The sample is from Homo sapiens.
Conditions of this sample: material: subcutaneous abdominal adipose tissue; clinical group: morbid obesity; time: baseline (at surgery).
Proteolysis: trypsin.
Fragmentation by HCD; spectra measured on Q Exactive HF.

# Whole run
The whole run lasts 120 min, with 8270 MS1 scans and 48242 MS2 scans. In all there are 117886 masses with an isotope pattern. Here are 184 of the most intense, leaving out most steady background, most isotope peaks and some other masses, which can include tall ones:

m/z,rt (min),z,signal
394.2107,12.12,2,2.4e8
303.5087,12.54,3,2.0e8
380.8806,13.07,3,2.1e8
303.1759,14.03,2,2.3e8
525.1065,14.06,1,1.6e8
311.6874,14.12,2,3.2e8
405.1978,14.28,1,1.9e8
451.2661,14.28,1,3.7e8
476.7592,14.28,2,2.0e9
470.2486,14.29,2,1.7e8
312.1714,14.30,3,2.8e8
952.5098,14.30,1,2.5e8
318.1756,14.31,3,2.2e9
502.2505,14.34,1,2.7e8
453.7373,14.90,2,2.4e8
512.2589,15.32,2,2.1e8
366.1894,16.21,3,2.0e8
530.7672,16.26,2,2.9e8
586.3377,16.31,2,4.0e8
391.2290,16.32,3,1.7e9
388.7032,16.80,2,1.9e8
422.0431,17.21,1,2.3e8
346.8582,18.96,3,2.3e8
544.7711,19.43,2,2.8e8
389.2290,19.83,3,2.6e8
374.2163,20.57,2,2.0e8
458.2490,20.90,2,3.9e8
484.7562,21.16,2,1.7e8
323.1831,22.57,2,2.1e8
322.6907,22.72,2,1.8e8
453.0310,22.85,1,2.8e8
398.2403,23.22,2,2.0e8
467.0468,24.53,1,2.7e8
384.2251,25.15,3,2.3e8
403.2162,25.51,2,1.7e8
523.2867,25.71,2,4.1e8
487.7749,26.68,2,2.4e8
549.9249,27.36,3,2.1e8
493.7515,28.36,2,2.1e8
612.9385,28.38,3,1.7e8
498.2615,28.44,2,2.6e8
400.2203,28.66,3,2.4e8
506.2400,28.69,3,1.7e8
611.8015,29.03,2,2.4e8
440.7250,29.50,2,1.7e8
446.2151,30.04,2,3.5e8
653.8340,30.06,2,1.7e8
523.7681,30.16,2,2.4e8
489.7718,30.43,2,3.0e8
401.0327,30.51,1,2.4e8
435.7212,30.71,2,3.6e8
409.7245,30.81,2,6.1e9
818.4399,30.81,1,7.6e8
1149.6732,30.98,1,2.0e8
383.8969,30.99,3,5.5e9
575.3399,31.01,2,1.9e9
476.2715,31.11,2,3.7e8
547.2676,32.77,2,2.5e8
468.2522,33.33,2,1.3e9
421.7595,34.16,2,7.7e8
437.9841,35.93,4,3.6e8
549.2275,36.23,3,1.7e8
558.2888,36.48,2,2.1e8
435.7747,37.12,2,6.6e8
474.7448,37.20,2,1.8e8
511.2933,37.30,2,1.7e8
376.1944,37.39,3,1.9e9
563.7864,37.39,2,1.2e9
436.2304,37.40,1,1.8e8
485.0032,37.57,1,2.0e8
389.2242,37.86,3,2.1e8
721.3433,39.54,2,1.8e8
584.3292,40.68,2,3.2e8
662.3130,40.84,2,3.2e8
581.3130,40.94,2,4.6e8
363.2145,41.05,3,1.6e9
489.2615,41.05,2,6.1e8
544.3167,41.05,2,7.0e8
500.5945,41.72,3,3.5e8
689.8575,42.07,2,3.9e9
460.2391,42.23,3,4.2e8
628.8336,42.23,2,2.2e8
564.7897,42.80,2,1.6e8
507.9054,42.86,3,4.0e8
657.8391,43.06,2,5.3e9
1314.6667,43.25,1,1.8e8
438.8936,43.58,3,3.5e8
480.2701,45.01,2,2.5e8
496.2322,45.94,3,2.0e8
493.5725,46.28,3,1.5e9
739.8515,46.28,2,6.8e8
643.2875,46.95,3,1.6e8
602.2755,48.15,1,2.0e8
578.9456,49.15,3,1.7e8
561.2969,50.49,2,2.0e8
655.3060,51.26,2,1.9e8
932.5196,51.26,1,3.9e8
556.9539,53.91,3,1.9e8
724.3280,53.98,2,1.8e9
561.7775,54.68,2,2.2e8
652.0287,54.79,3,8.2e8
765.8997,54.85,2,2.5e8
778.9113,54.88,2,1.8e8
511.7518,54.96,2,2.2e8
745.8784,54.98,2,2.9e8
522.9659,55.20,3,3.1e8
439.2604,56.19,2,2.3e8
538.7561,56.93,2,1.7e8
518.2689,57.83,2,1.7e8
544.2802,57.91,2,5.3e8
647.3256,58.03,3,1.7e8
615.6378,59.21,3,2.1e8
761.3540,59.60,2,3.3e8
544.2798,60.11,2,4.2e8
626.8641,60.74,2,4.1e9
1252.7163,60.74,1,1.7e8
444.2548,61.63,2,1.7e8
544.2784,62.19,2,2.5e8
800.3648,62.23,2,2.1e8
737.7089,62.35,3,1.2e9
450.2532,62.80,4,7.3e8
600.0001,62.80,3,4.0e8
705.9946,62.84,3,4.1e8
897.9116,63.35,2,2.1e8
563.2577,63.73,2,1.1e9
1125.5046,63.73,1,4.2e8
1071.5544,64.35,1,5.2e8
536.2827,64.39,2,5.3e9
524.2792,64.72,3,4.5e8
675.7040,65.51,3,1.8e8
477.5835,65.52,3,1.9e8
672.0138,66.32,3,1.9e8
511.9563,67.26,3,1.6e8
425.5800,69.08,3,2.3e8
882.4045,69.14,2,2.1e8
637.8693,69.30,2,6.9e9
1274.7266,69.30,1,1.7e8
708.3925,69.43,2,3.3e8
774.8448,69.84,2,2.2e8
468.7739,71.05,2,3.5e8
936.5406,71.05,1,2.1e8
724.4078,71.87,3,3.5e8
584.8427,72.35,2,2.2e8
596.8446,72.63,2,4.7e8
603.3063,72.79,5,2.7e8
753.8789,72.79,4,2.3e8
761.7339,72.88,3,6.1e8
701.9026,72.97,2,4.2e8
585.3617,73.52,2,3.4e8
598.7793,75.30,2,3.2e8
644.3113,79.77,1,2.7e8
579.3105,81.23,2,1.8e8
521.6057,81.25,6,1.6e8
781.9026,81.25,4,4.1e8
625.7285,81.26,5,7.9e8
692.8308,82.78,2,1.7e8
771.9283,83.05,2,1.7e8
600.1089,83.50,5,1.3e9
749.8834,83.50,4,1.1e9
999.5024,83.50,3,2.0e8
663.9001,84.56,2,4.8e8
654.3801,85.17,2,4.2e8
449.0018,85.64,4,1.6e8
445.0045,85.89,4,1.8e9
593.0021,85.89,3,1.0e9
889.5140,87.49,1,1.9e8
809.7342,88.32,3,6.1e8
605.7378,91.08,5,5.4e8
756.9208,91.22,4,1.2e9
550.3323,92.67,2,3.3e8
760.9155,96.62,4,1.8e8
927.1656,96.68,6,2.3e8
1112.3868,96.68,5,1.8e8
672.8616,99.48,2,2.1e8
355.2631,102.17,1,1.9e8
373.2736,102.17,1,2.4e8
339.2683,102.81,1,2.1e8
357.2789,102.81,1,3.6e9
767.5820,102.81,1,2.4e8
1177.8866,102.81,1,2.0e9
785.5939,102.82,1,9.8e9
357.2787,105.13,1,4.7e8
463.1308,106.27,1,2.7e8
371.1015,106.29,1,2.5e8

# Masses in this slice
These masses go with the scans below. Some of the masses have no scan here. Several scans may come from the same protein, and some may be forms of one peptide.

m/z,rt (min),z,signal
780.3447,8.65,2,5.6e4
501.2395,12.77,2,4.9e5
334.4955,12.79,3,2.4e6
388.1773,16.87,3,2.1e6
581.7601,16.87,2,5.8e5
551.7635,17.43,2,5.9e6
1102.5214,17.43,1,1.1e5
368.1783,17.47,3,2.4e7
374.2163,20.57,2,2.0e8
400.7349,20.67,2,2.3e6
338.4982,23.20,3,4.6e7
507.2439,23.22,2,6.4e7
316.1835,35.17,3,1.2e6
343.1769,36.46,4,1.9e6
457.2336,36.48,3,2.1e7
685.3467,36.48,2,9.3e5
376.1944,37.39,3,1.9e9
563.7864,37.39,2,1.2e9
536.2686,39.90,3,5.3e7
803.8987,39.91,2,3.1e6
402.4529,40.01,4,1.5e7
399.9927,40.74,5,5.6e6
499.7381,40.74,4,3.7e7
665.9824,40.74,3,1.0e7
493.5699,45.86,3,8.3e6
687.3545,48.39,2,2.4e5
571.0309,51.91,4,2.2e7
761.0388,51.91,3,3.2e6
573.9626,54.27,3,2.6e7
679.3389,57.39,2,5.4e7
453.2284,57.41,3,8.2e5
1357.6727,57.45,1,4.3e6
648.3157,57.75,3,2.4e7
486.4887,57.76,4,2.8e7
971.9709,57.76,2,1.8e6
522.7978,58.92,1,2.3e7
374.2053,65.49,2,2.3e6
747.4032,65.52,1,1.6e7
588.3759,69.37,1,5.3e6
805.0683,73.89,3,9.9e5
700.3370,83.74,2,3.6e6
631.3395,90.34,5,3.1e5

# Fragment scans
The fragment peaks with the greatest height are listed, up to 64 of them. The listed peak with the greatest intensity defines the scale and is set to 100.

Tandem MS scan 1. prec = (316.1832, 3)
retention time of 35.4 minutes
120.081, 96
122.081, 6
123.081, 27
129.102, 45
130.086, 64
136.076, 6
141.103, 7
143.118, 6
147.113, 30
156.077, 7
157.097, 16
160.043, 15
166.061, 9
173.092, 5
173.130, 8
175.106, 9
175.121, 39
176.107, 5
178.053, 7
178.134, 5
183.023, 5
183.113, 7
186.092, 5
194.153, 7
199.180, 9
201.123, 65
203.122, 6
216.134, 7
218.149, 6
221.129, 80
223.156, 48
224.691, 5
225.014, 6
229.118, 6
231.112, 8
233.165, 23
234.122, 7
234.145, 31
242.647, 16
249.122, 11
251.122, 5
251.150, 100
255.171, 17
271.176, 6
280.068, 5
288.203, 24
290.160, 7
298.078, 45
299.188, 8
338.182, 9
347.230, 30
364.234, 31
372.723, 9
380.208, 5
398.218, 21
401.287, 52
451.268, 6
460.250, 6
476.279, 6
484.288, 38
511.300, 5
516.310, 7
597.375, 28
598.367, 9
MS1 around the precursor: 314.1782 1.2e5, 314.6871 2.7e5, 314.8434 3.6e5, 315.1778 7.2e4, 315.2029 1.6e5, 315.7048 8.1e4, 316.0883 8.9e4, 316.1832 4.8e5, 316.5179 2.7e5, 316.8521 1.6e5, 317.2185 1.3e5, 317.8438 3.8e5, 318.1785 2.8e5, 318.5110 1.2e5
What each peak is:
120.081 → imm(F)
129.102 → y1-H2O
130.086 → y1-NH3
147.113 → y1
175.106 → a2
216.134 → y2-H2O
234.145 → y2
242.647 → y4++
299.188 → y5++
338.182 → int(HIS)
347.230 → y3
364.234 → int(LHI)
372.723 → y6++
398.218 → int(FLH)
451.268 → int(LHIS)
484.288 → y4
511.300 → int(FLHI)
597.375 → y5
What it could be:
1) TTFLHISK (near certain, 99%)

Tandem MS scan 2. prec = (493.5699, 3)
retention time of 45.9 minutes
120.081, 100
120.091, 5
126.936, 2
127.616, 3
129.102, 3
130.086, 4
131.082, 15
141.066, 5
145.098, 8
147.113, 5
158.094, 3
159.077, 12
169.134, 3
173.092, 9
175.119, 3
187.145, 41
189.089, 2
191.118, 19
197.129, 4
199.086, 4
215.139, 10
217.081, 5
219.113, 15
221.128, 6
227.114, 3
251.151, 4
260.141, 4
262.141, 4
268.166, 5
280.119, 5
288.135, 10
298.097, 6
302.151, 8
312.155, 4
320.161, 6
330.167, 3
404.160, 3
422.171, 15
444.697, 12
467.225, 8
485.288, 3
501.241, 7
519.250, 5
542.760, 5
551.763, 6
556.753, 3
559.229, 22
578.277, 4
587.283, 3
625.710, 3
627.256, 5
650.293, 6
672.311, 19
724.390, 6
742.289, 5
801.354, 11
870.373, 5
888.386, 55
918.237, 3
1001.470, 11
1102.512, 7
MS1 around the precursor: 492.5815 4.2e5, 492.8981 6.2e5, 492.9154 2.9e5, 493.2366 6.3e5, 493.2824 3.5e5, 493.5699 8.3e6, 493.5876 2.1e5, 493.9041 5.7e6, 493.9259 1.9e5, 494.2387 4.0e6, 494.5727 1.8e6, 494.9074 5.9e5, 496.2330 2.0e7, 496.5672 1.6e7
What each peak is:
120.081 → imm(F)
129.102 → y1-H2O
130.086 → y1-NH3
131.082 → a2
141.066 → b2-H2O
145.098 → int(AT-CO)
147.113 → y1
159.077 → b2
173.092 → int(AT)
187.145 → int(TL-CO)
189.089 → int(SE-CO)
191.118 → int(FA-CO)
197.129 → int(TL-H2O)
215.139 → int(TL)
217.081 → int(SE)
219.113 → int(FA)
251.151 → int(LH)
262.141 → y2
280.119 → y4++
288.135 → b3-H2O
298.097 → int(HC[Carbamidomethyl])
302.151 → int(TFA-H2O)
312.155 → int(LSE-H2O)
320.161 → int(TFA)
330.167 → int(LSE)
404.160 → y3-H2O
422.171 → y3
444.697 → y7++
467.225 → int(SELH)
501.241 → y8++
542.760 → y9-H2O++
551.763 → y9++
559.229 → y4
578.277 → y10-H2O++
587.283 → y10++
672.311 → y5
801.354 → y6
870.373 → y7-H2O
888.386 → y7
1001.470 → y8
1102.512 → y9
What it could be:
1) GTFATLSELHC[Carbamidomethyl]DK (near certain, 99%)

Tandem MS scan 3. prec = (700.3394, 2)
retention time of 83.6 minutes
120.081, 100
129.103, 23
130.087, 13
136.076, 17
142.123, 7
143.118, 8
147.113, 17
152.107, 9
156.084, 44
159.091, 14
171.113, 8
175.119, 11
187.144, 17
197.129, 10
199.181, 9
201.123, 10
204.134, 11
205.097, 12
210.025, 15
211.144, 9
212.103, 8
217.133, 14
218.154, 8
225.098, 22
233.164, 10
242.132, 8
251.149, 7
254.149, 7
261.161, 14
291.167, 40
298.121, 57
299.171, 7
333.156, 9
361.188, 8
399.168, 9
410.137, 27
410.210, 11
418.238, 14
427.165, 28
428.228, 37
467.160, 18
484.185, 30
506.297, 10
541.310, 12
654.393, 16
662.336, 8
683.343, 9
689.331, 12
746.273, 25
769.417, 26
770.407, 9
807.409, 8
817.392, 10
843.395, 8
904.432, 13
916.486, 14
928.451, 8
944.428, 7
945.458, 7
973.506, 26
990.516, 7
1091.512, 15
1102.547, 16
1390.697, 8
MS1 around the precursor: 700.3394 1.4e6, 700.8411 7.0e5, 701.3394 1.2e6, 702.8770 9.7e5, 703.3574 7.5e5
What each peak is: no assignments
What it could be: none found

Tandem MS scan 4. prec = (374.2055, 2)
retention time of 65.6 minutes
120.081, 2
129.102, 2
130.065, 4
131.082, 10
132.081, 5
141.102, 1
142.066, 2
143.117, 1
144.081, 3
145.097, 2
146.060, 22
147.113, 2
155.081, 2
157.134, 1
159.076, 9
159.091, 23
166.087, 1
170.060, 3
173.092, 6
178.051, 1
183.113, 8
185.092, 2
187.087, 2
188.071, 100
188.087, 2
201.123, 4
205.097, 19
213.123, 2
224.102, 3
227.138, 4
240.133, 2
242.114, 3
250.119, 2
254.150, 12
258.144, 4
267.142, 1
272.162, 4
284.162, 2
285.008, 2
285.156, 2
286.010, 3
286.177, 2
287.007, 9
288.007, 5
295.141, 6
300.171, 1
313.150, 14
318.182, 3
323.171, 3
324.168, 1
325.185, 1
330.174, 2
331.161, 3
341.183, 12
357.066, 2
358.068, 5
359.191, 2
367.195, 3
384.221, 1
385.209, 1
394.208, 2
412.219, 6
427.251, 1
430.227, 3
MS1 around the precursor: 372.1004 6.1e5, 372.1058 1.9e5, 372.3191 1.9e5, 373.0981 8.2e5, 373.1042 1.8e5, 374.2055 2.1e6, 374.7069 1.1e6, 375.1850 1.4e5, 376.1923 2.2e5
What each peak is:
131.082 → a2
159.076 → b2
159.091 → imm(W)
187.087 → y1-H2O
205.097 → y1
240.133 → b3-H2O
254.150 → int(AVT-H2O)
258.144 → b3
272.162 → int(AVT)
286.177 → int(TAL)
300.171 → y2-H2O
318.182 → y2
341.183 → b4-H2O
359.191 → b4
412.219 → b5-H2O
430.227 → b5
What it could be:
1) SAVTALW (very likely, 95%)

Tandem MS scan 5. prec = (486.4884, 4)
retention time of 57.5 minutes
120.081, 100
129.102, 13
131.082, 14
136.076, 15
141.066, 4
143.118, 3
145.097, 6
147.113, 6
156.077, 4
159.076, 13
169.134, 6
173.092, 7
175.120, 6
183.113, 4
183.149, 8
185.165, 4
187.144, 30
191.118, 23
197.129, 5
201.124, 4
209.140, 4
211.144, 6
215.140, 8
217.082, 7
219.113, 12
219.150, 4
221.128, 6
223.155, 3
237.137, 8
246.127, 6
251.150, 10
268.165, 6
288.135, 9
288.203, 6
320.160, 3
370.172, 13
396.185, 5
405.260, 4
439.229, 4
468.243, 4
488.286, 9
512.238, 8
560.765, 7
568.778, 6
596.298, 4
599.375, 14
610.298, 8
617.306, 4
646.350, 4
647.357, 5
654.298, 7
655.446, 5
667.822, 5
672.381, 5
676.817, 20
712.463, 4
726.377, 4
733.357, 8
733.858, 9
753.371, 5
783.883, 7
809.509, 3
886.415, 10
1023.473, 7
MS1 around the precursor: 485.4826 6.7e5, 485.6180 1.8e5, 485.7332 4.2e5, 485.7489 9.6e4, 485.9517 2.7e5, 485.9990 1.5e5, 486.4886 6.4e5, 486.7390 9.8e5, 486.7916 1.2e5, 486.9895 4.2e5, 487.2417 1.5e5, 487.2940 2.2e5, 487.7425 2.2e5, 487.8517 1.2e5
Relative to scan 2, this peptide measures about 464.24 Da heavier. The peaks in common include scan 2's b2. Moved by the same mass, divided by the ion's charge: scan 2's y2 to 726.377 (y6 here), y3 to 886.415 (y7 here), y4 to 1023.473 (y8 here), y4++ to 512.238 (y8++ here), y7++ to 676.817 (y11++ here).
What each peak is:
120.081 → imm(F)
131.082 → a2
141.066 → b2-H2O
159.076 → b2
288.135 → b3-H2O
320.160 → int(TFA)
370.172 → y3
512.238 → y8++
568.778 → y9++
676.817 → y11++
726.377 → y6
733.357 → y12++
733.858 → y12++ isotope
783.883 → y13++
886.415 → y7
1023.473 → y8
What it could be:
1) GTFATLSELHC[Carbamidomethyl]DKLHVD (near certain, 99%)

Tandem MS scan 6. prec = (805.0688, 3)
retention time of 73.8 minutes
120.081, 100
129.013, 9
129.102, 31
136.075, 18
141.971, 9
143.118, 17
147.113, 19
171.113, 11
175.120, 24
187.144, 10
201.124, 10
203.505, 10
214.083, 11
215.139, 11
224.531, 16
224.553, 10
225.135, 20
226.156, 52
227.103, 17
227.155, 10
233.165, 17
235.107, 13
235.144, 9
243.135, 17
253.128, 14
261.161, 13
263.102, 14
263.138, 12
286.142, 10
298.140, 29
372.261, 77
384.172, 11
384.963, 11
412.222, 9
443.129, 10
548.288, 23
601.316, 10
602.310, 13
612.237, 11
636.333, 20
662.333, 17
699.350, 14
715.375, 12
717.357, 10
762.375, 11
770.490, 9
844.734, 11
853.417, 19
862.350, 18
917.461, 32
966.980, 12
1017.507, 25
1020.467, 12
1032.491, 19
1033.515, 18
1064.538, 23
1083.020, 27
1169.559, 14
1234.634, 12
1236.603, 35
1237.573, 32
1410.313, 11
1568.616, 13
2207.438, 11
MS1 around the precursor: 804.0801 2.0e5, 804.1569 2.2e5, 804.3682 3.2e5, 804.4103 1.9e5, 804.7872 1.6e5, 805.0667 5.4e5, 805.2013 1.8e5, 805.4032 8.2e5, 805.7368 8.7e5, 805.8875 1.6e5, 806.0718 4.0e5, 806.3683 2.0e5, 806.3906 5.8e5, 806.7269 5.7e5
What each peak is:
120.081 → imm(F)
129.102 → y1-H2O
147.113 → y1
235.144 → y4-H2O++
298.140 → int(PEA)
372.261 → y3
602.310 → y5
636.333 → b7
715.375 → b8-H2O
917.461 → b10
1032.491 → b11
1064.538 → y9
1234.634 → y11
1236.603 → b13
What it could be:
1) IPEAPAGPPSDFGLFLSDDDPKK (very likely, 90%)

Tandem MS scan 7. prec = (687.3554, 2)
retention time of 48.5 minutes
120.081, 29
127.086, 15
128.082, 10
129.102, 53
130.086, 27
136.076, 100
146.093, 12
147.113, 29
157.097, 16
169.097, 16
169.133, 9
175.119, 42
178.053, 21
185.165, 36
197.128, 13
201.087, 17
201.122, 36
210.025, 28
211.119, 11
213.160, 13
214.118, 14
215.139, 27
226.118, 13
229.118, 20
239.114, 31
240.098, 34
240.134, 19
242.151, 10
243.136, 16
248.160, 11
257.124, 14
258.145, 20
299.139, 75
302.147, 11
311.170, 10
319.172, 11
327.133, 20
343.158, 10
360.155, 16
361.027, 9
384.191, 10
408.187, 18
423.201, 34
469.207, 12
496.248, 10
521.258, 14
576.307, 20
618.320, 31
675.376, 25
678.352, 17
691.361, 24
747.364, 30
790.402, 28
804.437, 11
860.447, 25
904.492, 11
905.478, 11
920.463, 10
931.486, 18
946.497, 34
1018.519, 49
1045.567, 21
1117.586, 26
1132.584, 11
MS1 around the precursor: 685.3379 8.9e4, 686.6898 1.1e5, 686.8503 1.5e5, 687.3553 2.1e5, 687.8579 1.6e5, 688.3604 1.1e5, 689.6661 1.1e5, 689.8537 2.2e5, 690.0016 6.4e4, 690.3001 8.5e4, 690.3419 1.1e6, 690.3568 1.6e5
What each peak is:
175.119 → y1
239.114 → b2-H2O
240.098 → b2-NH3
240.134 → int(VSA-H2O)
257.124 → b2
258.145 → int(VSA)
302.147 → y3-NH3
319.172 → y3
496.248 → b5-H2O
618.320 → y6
678.352 → parent-H2O++
747.364 → y7
860.447 → y8
931.486 → y9
1018.519 → y10
1117.586 → y11
What it could be:
1) QQVSALEGELSGR (near certain, 99%)

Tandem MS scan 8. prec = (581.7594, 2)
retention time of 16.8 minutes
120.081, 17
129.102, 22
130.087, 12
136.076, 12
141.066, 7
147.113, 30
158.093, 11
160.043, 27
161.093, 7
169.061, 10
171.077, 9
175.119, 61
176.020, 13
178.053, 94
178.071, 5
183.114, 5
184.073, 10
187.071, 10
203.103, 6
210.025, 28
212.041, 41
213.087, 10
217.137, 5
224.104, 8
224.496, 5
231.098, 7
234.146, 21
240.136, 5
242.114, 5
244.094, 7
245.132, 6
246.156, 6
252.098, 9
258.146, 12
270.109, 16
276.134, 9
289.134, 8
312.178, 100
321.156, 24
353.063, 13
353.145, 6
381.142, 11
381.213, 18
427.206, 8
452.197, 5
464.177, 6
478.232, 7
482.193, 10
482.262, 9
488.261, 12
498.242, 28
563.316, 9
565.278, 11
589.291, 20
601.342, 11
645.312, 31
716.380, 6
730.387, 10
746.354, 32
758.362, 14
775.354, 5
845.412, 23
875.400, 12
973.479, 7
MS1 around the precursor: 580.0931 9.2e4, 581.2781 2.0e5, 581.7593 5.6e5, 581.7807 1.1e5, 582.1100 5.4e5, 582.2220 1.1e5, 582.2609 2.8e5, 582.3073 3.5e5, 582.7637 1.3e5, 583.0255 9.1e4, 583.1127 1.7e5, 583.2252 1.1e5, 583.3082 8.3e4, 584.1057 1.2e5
What each peak is:
120.081 → imm(F)
158.093 → y1-NH3
169.061 → b2-H2O
175.119 → y1
187.071 → b2
270.109 → b3-H2O
312.178 → y2
427.206 → y3
498.242 → y4
645.312 → y5
746.354 → y6
875.400 → y7
What it could be:
1) EGTETFADHR (near certain, 99%)

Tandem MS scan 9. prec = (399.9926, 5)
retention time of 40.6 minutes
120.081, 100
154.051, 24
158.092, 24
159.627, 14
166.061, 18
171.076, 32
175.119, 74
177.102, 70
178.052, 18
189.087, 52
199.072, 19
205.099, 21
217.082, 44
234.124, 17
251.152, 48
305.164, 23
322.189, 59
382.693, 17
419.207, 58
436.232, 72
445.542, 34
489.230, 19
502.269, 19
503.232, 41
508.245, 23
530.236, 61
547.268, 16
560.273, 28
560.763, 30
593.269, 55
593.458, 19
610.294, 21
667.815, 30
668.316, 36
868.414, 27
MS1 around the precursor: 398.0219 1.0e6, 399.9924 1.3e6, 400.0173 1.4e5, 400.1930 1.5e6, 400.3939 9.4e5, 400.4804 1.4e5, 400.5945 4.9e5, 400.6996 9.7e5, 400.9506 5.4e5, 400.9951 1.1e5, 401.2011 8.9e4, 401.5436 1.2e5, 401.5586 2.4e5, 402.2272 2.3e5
What each peak is:
120.081 → imm(F)
158.092 → y1-NH3
175.119 → y1
189.087 → a2
199.072 → b2-H2O
217.082 → b2
251.152 → int(LH)
305.164 → y2-NH3
322.189 → y2
419.207 → y3-NH3
436.232 → y3
445.542 → b11+++
547.268 → y4-H2O
560.763 → b9++
610.294 → b10++
667.815 → b11++
668.316 → b11++ isotope
What it could be:
1) SELHC[Carbamidomethyl]DKLHVDPENFR (very likely, 90%)

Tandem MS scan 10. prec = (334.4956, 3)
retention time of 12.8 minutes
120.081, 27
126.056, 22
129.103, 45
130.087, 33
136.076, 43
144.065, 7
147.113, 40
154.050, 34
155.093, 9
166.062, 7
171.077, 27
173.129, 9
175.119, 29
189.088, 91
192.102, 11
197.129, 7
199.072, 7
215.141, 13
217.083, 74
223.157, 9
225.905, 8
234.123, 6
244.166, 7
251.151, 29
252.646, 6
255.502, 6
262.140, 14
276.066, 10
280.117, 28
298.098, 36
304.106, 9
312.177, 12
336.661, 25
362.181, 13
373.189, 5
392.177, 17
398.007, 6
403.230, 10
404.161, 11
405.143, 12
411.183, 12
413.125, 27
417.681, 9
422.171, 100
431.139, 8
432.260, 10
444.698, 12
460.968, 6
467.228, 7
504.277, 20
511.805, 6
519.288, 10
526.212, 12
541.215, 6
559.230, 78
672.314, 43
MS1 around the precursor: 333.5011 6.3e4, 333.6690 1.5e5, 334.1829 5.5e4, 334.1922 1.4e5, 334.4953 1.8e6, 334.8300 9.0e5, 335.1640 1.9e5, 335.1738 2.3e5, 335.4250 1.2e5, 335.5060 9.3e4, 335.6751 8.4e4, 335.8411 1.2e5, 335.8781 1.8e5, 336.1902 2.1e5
Against scan 2, the neutral mass is about 477.22 Da lighter. Recurring here: that scan's y1, y2, y3, y4, y4++, y5 and y7++.
What each peak is:
129.103 → y1-H2O
130.087 → y1-NH3
147.113 → y1
173.129 → a2
262.140 → y2
280.117 → y4++
336.661 → y5++
392.177 → y6-H2O++
404.161 → y3-H2O
405.143 → y3-NH3
411.183 → int(LHC[Carbamidomethyl])
413.125 → int(HC[Carbamidomethyl]D)
422.171 → y3
444.698 → y7++
467.228 → int(SELH)
526.212 → int(LHC[Carbamidomethyl]D)
541.215 → y4-H2O
559.230 → y4
672.314 → y5
What it could be:
1) LSELHC[Carbamidomethyl]DK (near certain, 99%)

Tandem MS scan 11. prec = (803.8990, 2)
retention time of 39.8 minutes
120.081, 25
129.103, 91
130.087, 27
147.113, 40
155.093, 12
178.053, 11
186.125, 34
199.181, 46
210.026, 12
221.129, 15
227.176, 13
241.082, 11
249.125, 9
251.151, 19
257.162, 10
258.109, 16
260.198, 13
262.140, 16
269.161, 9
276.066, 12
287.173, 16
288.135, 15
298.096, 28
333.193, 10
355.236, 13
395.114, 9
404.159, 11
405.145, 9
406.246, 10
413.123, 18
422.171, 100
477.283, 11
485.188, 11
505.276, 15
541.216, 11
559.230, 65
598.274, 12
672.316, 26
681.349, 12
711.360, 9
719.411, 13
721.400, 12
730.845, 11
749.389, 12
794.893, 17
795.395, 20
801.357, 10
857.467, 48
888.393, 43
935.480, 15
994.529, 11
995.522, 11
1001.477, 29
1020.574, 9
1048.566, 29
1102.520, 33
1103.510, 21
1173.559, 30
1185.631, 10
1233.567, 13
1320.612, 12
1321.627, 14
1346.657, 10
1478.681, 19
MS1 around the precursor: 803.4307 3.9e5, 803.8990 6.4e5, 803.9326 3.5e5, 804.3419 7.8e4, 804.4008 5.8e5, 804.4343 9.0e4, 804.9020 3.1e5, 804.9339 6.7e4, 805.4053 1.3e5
Against scan 2, the neutral mass is about 128.10 Da heavier. Shared peaks include that scan's y2, y3, y4, y5, y6, y7, y8 and y9. Moved by the same mass: that scan's b2 to 287.173 (b3 here).
What each peak is:
120.081 → imm(F)
129.103 → y1-H2O
130.087 → y1-NH3
147.113 → y1
186.125 → b2
221.129 → int(TF-CO)
249.125 → int(TF)
251.151 → int(LH)
262.140 → y2
269.161 → b3-H2O
276.066 → int(C[Carbamidomethyl]D)
287.173 → b3
298.096 → int(HC[Carbamidomethyl])
404.159 → y3-H2O
405.145 → y3-NH3
413.123 → int(HC[Carbamidomethyl]D)
422.171 → y3
477.283 → a5
505.276 → b5
541.216 → y4-H2O
559.230 → y4
672.316 → y5
719.411 → b7
730.845 → b13++
794.893 → parent-H2O++
795.395 → parent-NH3++
801.357 → y6
888.393 → y7
935.480 → b9
1001.477 → y8
1020.574 → a10
1048.566 → b10
1102.520 → y9
1173.559 → y10
1185.631 → b11
1320.612 → y11
1478.681 → y13
What it could be:
1) KGTFATLSELHC[Carbamidomethyl]DK (near certain, 99%)

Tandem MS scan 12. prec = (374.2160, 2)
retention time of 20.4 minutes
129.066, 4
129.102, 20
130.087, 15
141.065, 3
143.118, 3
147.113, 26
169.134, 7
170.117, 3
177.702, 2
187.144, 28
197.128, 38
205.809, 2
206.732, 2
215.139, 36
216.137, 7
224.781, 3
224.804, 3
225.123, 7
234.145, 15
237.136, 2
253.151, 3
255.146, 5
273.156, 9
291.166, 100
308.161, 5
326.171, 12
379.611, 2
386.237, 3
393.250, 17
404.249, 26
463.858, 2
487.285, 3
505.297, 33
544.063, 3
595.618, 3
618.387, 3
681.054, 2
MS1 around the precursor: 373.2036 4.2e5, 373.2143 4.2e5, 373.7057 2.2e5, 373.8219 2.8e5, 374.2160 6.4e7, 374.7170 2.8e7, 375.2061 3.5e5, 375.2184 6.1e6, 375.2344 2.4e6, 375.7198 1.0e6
What each peak is:
129.102 → y1-H2O
130.087 → y1-NH3
147.113 → y1
215.139 → a2
216.137 → y2-H2O
225.123 → b2-H2O
234.145 → y2
253.151 → y5++
273.156 → y3-H2O
291.166 → y3
326.171 → b3-H2O
386.237 → y4-H2O
404.249 → y4
487.285 → y5-H2O
505.297 → y5
618.387 → y6
What it could be:
1) ELTIGSK (likely, 80%)
2) ELTLGSK (long shot, 20%)

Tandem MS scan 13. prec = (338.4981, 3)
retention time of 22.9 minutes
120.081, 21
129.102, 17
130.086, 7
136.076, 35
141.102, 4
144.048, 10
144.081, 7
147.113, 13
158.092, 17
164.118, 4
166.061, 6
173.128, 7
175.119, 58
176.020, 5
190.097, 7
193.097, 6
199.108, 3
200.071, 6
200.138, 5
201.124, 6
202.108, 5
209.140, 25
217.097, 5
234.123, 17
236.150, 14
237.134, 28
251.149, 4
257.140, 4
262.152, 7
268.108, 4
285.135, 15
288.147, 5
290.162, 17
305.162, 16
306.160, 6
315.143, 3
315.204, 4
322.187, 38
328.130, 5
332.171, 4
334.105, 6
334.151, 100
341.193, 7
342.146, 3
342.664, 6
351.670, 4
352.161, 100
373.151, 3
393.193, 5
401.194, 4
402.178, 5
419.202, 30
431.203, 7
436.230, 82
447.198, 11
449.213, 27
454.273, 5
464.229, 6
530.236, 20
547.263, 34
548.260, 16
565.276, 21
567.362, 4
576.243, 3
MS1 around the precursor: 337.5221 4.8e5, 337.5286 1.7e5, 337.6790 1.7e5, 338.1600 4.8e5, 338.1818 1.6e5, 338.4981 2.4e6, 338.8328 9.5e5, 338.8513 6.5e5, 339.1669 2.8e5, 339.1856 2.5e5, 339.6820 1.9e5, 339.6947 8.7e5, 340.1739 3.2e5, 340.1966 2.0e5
Relative to scan 9, the neutral mass is about 982.45 Da lighter. Recurring here: that scan's y1, y2 and y3.
What each peak is:
120.081 → imm(F)
158.092 → y1-NH3
175.119 → y1
209.140 → a2
237.134 → b2
305.162 → y2-NH3
322.187 → y2
334.151 → b3-H2O
352.161 → b3
419.202 → y3-NH3
431.203 → b4-H2O
436.230 → y3
449.213 → b4
547.263 → y4-H2O
565.276 → y4
What it could be:
1) HVDPENFR (near certain, 99%)

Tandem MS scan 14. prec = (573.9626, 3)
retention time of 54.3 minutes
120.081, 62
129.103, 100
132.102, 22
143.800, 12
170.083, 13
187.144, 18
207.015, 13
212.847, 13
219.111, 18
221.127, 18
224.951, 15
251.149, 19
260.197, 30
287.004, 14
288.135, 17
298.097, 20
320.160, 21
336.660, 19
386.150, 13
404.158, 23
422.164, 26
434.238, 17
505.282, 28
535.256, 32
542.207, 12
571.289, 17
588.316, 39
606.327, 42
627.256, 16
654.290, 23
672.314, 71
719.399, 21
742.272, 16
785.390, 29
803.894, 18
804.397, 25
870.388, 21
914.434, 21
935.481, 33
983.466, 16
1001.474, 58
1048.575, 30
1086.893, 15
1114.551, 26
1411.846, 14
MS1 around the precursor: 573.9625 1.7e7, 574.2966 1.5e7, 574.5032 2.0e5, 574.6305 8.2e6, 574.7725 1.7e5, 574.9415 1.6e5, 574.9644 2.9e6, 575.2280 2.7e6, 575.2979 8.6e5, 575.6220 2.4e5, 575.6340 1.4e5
What each peak is:
120.081 → imm(F)
129.103 → y1-H2O
320.160 → int(TFA)
336.660 → y5++
404.158 → y3-H2O
422.164 → y3
434.238 → int(KGTF)
542.207 → y4-NH3
654.290 → y5-H2O
672.314 → y5
719.399 → b7
803.894 → y14++
804.397 → y14++ isotope
870.388 → y7-H2O
983.466 → y8-H2O
1001.474 → y8
1048.575 → b10
What it could be:
1) LKGTFATLSELHC[Carbamidomethyl]DK (long shot, 30%)

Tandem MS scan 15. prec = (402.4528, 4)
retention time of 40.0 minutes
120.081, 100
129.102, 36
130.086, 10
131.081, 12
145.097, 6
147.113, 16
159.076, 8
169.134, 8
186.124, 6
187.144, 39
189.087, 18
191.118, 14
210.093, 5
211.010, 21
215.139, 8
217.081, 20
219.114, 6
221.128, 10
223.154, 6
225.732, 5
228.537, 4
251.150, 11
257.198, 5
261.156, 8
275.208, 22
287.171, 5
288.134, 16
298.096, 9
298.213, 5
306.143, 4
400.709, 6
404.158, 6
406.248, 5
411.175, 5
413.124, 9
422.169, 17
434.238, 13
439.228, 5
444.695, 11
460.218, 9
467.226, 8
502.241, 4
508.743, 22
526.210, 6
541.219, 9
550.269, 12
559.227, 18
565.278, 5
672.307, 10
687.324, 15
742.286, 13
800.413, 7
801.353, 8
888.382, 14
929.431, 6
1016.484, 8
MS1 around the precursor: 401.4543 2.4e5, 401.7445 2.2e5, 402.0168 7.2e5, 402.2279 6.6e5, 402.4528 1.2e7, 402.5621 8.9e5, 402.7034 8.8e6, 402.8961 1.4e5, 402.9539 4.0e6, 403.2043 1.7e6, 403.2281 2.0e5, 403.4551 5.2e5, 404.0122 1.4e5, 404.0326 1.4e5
Same neutral mass as scan 11, at another charge and at about the same time. Shared peaks include that scan's b2, b3, y1, y3, y4, y5, y6 and y7.
What each peak is:
120.081 → imm(F)
129.102 → y1-H2O
130.086 → y1-NH3
147.113 → y1
186.124 → b2
287.171 → b3
288.134 → int(GTF-H2O)
306.143 → int(GTF)
404.158 → y3-H2O
413.124 → int(HC[Carbamidomethyl]D)
422.169 → y3
434.238 → b4
444.695 → y7++
467.226 → int(SELH)
541.219 → y4-H2O
559.227 → y4
672.307 → y5
801.353 → y6
888.382 → y7
What it could be:
1) KGTFATLSELHC[Carbamidomethyl]DK (near certain, 99%)

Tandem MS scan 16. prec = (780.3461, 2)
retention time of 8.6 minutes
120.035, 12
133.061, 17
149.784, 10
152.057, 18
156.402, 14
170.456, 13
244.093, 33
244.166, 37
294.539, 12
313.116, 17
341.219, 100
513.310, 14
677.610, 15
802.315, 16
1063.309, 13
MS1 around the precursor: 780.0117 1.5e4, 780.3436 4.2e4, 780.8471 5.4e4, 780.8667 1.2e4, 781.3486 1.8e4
What each peak is:
244.093 → b2
244.166 → y2
313.116 → b3-H2O
341.219 → y3
What it could be:
1) DQSSQGDEEKDPPK (toss-up, 60%)

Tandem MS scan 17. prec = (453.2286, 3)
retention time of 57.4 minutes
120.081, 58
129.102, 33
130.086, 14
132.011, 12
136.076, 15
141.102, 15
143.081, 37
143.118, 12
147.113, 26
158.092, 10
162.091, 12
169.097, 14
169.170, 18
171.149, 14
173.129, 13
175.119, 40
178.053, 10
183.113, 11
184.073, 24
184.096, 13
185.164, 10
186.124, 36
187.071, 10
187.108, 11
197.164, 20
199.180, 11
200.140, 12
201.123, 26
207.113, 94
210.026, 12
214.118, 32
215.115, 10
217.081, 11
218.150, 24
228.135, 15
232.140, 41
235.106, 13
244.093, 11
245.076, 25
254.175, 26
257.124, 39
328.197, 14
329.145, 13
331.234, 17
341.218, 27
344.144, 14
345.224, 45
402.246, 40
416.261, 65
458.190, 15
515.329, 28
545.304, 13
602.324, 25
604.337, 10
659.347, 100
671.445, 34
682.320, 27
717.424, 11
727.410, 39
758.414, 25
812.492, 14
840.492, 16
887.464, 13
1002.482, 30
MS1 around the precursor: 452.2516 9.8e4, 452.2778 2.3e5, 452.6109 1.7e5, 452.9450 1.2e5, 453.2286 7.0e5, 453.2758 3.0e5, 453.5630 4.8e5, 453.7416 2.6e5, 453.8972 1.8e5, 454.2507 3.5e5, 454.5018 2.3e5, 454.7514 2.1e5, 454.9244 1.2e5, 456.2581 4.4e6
What each peak is:
143.081 → b1
158.092 → y1-NH3
175.119 → y1
214.118 → int(VGG)
215.115 → y2-NH3
232.140 → y2
244.093 → int(GGE)
257.124 → b2
328.197 → a3
329.145 → int(NVD)
344.144 → int(VDE)
345.224 → y3
416.261 → y4
458.190 → int(NVDE)
545.304 → y5
602.324 → y6
659.347 → y7
758.414 → y8
887.464 → y9
1002.482 → y10
What it could be:
1) [Carbamyl]-VNVDEVGGEALGR (very likely, 90%)

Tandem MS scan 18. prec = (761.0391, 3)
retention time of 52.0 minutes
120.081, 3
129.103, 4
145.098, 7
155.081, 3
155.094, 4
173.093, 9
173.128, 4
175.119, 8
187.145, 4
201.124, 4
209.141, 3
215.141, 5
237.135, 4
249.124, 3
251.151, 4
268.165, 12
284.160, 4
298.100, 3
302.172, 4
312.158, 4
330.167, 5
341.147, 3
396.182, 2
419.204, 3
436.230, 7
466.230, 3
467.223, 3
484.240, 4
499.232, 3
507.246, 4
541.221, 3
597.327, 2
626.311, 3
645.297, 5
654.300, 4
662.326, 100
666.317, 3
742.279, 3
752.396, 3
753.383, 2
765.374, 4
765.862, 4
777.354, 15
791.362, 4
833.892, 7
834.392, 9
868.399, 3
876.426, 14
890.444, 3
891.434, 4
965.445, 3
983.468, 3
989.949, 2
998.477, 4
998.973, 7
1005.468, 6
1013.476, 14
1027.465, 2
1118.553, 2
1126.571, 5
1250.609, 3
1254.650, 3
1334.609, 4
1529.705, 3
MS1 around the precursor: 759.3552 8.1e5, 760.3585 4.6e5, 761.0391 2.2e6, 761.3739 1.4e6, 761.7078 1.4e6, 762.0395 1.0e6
What each peak is:
120.081 → imm(F)
145.098 → a2
155.081 → b2-H2O
173.093 → b2
173.128 → int(LS-CO)
175.119 → y1
187.145 → int(TL-CO)
201.124 → int(LS)
209.141 → int(HV-CO)
215.141 → int(TL)
237.135 → int(HV)
251.151 → int(LH)
268.165 → b3-H2O
284.160 → int(TLS-H2O)
298.100 → int(HC[Carbamidomethyl])
302.172 → int(TLS)
312.158 → int(VDP)
330.167 → int(LSE)
341.147 → int(PEN)
419.204 → y3-NH3
436.230 → y3
467.223 → int(SELH)
484.240 → b5-H2O
507.246 → y8++
541.221 → int(HC[Carbamidomethyl]DK)
597.327 → b6-H2O
626.311 → b11-NH3++
645.297 → y5-NH3
662.326 → y5
752.396 → b7
765.374 → y12++
777.354 → y6
833.892 → y13++
834.392 → y13++ isotope
876.426 → y7
890.444 → y14++
989.949 → y16-NH3++
998.477 → y16++
998.973 → y16++ isotope
1013.476 → y8
1027.465 → b9
1126.571 → y9
1250.609 → b11-H2O
1254.650 → y10
1529.705 → y12
What it could be:
1) ATLSELHC[Carbamidomethyl]DKLHVDPENFR (near certain, 99%)

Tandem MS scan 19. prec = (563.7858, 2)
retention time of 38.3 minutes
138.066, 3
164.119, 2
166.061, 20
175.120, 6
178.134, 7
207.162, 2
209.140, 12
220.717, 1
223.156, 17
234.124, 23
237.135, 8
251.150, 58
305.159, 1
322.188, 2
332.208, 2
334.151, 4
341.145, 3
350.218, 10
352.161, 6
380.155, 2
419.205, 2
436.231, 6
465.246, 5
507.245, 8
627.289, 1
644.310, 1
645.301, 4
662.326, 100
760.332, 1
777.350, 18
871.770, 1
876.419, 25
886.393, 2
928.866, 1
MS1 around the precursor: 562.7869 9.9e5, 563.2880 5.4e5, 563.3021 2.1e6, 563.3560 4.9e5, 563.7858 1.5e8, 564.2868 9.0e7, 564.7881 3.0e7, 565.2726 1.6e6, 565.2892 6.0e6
Compared with scan 13, this peptide measures about 113.08 Da heavier. Recurring here: scan 13's y1, y2 and y3. Shifted by that mass: that scan's b2 to 350.218 (b3 here), b3 to 465.246 (b4 here).
What each peak is:
175.120 → y1
209.140 → int(HV-CO)
223.156 → a2
237.135 → int(HV)
251.150 → b2
305.159 → y2-NH3
322.188 → y2
332.208 → b3-H2O
341.145 → int(PEN)
350.218 → b3
352.161 → int(HVD)
419.205 → y3-NH3
436.231 → y3
465.246 → b4
507.245 → y8++
644.310 → y5-H2O
645.301 → y5-NH3
662.326 → y5
760.332 → y6-NH3
777.350 → y6
876.419 → y7
What it could be:
1) LHVDPENFR (near certain, 99%)

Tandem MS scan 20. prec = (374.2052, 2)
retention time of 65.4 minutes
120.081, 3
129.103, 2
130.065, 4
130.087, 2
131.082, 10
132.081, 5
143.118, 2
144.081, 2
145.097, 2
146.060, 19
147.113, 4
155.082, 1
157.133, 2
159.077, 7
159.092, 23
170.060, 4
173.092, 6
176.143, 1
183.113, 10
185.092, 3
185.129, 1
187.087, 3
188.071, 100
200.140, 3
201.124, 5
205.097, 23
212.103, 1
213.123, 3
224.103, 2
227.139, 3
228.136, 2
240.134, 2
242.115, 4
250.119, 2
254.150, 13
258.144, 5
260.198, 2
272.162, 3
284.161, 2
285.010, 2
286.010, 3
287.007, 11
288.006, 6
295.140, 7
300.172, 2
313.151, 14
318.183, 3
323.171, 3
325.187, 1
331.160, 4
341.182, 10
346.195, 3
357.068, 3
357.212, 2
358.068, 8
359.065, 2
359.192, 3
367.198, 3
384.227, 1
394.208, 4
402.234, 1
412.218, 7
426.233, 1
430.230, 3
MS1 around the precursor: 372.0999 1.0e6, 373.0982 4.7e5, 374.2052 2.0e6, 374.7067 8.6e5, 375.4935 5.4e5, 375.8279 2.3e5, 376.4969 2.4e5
Same precursor as scan 4 and at about the same time. Shared peaks include scan 4's b2, b3, b4, b5, y1 and y2.
What each peak is:
131.082 → a2
159.077 → b2
159.092 → imm(W)
187.087 → y1-H2O
205.097 → y1
240.134 → b3-H2O
254.150 → int(AVT-H2O)
258.144 → b3
272.162 → int(AVT)
300.172 → y2-H2O
318.183 → y2
341.182 → b4-H2O
359.192 → b4
402.234 → a5
412.218 → b5-H2O
430.230 → b5
What it could be:
1) SAVTALW (very likely, 95%)

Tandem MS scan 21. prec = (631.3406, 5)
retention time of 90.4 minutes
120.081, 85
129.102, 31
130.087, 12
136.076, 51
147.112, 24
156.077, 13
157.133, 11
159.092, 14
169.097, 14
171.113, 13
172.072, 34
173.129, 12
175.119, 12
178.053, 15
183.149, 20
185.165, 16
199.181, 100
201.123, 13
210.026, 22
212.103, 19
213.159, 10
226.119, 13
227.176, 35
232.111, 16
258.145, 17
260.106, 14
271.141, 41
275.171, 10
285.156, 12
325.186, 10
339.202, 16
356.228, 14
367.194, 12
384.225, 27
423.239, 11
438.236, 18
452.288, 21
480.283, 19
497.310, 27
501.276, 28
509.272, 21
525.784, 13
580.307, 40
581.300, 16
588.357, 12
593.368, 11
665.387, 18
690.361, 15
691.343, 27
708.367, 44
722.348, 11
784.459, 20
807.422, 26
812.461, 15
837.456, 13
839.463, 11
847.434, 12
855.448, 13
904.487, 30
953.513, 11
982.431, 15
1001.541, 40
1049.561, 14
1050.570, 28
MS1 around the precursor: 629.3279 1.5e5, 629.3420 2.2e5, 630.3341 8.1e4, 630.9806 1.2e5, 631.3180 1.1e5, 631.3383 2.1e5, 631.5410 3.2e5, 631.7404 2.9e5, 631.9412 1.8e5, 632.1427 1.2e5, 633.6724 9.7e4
What each peak is:
120.081 → imm(F)
129.102 → y1-H2O
130.087 → y1-NH3
136.076 → imm(Y)
147.112 → y1
171.113 → int(LG)
172.072 → int(GN)
185.165 → int(VL-CO)
199.181 → a2
213.159 → int(VL)
227.176 → b2
232.111 → int(VC[Carbamidomethyl]-CO)
258.145 → y2-NH3
260.106 → int(VC[Carbamidomethyl])
271.141 → int(GNV)
275.171 → y2
285.156 → int(LGN)
325.186 → int(PVQ)
384.225 → int(LGNV)
438.236 → y3
480.283 → b5-NH3
497.310 → b5
501.276 → y9++
509.272 → y4
580.307 → y5
593.368 → b6-NH3
691.343 → y18+++
708.367 → y6
847.434 → y15-NH3++
904.487 → y8
1001.541 → y9
What it could be:
1) LLGNVLVC[Carbamidomethyl]VLAH[Oxidation]HFGKEFTPPVQAAYQK (long shot, 20%)
2) LLGNVLVC[Carbamidomethyl]VLAHH[Oxidation]FGKEFTPPVQAAYQK (long shot, 20%)

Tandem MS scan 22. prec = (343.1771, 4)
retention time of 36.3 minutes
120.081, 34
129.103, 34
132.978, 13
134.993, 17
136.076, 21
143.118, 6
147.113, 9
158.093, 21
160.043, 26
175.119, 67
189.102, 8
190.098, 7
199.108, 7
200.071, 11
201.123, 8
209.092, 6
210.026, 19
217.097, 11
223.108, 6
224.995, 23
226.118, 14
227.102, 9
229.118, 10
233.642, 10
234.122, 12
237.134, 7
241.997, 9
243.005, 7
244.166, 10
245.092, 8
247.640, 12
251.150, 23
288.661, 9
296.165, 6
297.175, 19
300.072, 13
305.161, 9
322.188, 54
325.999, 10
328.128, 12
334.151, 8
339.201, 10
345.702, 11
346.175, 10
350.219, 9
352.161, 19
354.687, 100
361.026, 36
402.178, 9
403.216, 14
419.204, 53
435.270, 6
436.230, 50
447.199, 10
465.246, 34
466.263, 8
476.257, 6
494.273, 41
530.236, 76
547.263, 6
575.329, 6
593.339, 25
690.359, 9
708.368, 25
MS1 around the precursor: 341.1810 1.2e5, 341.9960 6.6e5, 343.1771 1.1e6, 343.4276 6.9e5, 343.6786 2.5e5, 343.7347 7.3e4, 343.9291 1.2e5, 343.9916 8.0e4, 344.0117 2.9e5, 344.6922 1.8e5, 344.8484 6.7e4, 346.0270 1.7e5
Relative to scan 19, this peptide measures about 243.12 Da heavier. Shared peaks include scan 19's y1, y2 and y3. Shifted by that mass: that scan's b2 to 494.273 (b4 here), b3 to 593.339 (b5 here), b4 to 708.368 (b6 here).
What each peak is:
120.081 → imm(F)
158.093 → y1-NH3
175.119 → y1
226.118 → b2-H2O
227.102 → b2-NH3
237.134 → int(HV)
247.640 → b4++
251.150 → int(LH)
288.661 → b5-NH3++
297.175 → b5++
305.161 → y2-NH3
322.188 → y2
339.201 → b3-H2O
346.175 → b6-NH3++
350.219 → int(LHV)
352.161 → int(HVD)
354.687 → b6++
403.216 → b7++
419.204 → y3-NH3
436.230 → y3
465.246 → int(LHVD)
476.257 → b4-H2O
494.273 → b4
547.263 → y4-H2O
575.329 → b5-H2O
593.339 → b5
690.359 → b6-H2O
708.368 → b6
What it could be:
1) DKLHVDPENFR (near certain, 99%)

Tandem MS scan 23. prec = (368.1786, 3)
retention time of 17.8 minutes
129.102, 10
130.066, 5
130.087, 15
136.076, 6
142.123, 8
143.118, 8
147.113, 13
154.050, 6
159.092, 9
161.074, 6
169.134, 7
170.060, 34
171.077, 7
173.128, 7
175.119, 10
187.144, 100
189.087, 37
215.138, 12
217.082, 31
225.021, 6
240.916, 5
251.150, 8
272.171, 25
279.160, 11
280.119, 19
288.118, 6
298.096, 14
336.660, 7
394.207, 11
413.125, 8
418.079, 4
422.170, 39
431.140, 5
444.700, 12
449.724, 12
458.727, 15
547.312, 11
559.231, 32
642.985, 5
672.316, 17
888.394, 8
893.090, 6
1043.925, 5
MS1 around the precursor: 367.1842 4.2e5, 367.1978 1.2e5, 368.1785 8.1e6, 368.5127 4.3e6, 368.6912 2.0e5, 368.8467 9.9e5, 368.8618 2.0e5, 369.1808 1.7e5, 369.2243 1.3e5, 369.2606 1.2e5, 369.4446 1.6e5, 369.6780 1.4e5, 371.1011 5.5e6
Against scan 10, this peptide measures about 101.05 Da heavier. The peaks in common include scan 10's y1, y3, y4, y4++, y5, y5++ and y7++.
What each peak is:
129.102 → y1-H2O
130.087 → y1-NH3
147.113 → y1
187.144 → a2
189.087 → int(SE-CO)
215.138 → b2
217.082 → int(SE)
251.150 → int(LH)
280.119 → y4++
298.096 → int(HC[Carbamidomethyl])
336.660 → y5++
413.125 → int(HC[Carbamidomethyl]D)
422.170 → y3
444.700 → y7++
559.231 → y4
672.316 → y5
888.394 → y7
What it could be:
1) TLSELHC[Carbamidomethyl]DK (near certain, 99%)

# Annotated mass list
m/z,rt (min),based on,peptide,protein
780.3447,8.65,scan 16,DQSSQGDEEKDPPK (uncertain),"KANK4, if the peptide is right"
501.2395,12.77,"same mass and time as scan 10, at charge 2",LSELHC[Carbamidomethyl]DK,HBB (or a close relative)
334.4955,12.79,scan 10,LSELHC[Carbamidomethyl]DK,HBB (or a close relative)
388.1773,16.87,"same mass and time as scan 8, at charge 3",EGTETFADHR,TLN1
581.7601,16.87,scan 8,EGTETFADHR,TLN1
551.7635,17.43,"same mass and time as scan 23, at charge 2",TLSELHC[Carbamidomethyl]DK,HBB (or a close relative)
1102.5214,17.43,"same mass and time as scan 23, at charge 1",TLSELHC[Carbamidomethyl]DK,HBB (or a close relative)
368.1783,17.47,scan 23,TLSELHC[Carbamidomethyl]DK,HBB (or a close relative)
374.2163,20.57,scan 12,ELTIGSK (I or L uncertain),S100A6 (or a close relative)
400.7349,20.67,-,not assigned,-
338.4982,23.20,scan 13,HVDPENFR,HBB (or a close relative)
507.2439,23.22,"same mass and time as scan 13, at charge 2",HVDPENFR,HBB (or a close relative)
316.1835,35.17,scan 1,TTFLHISK,AGPAT2
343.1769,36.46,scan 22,DKLHVDPENFR,HBB (or a close relative)
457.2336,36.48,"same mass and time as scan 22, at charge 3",DKLHVDPENFR,HBB (or a close relative)
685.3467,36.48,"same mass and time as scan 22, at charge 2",DKLHVDPENFR,HBB (or a close relative)
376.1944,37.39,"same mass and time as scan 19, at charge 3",LHVDPENFR,HBB (or a close relative)
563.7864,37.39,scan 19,LHVDPENFR,HBB (or a close relative)
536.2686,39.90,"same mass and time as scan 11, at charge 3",KGTFATLSELHC[Carbamidomethyl]DK,HBB (or a close relative)
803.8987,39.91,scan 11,KGTFATLSELHC[Carbamidomethyl]DK,HBB (or a close relative)
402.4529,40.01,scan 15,KGTFATLSELHC[Carbamidomethyl]DK,HBB (or a close relative)
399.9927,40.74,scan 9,SELHC[Carbamidomethyl]DKLHVDPENFR,HBB (or a close relative)
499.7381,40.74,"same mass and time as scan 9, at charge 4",SELHC[Carbamidomethyl]DKLHVDPENFR,HBB (or a close relative)
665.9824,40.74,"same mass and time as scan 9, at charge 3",SELHC[Carbamidomethyl]DKLHVDPENFR,HBB (or a close relative)
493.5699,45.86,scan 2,GTFATLSELHC[Carbamidomethyl]DK,HBB (or a close relative)
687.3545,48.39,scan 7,QQVSALEGELSGR,KANK4
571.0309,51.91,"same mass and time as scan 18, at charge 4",ATLSELHC[Carbamidomethyl]DKLHVDPENFR,HBB (or a close relative)
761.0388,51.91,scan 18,ATLSELHC[Carbamidomethyl]DKLHVDPENFR,HBB (or a close relative)
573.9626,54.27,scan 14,LKGTFATLSELHC[Carbamidomethyl]DK (only a guess),"HBB (or a close relative), if the peptide is right"
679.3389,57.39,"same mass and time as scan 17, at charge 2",[Carbamyl]-VNVDEVGGEALGR,HBB (or a close relative)
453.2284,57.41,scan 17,[Carbamyl]-VNVDEVGGEALGR,HBB (or a close relative)
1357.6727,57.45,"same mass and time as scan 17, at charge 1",[Carbamyl]-VNVDEVGGEALGR,HBB (or a close relative)
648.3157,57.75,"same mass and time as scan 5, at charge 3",GTFATLSELHC[Carbamidomethyl]DKLHVD,HBB (or a close relative)
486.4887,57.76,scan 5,GTFATLSELHC[Carbamidomethyl]DKLHVD,HBB (or a close relative)
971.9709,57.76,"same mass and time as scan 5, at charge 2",GTFATLSELHC[Carbamidomethyl]DKLHVD,HBB (or a close relative)
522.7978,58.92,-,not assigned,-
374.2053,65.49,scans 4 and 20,SAVTALW,HBB (or a close relative)
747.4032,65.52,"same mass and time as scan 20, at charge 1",SAVTALW,HBB (or a close relative)
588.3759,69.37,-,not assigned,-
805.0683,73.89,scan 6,IPEAPAGPPSDFGLFLSDDDPKK,TLN1
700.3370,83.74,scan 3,not assigned,-
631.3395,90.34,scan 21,LLGNVLVC[Carbamidomethyl]VLAH[Oxidation]HFGKEFTPPVQAAYQK (only a guess),"HBB (or a close relative), if the peptide is right"

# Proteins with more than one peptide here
- Scans 2, 4, 5, 9, 10, 11, 13, 15, 17, 18, 19, 20, 22 and 23: 12 peptides of Hemoglobin subunit beta (HBB, P68871). These scans cover residues 10-16, 19-31 and 83-105 of its 147 residues. 5 of the peptides could also come from a close relative. Scans 14 and 21 may belong here too.
- Scans 6 and 8: 2 peptides of Talin-1 (TLN1, Q9Y490). These scans cover residues 36-58 and 2007-2016 of its 2541 residues.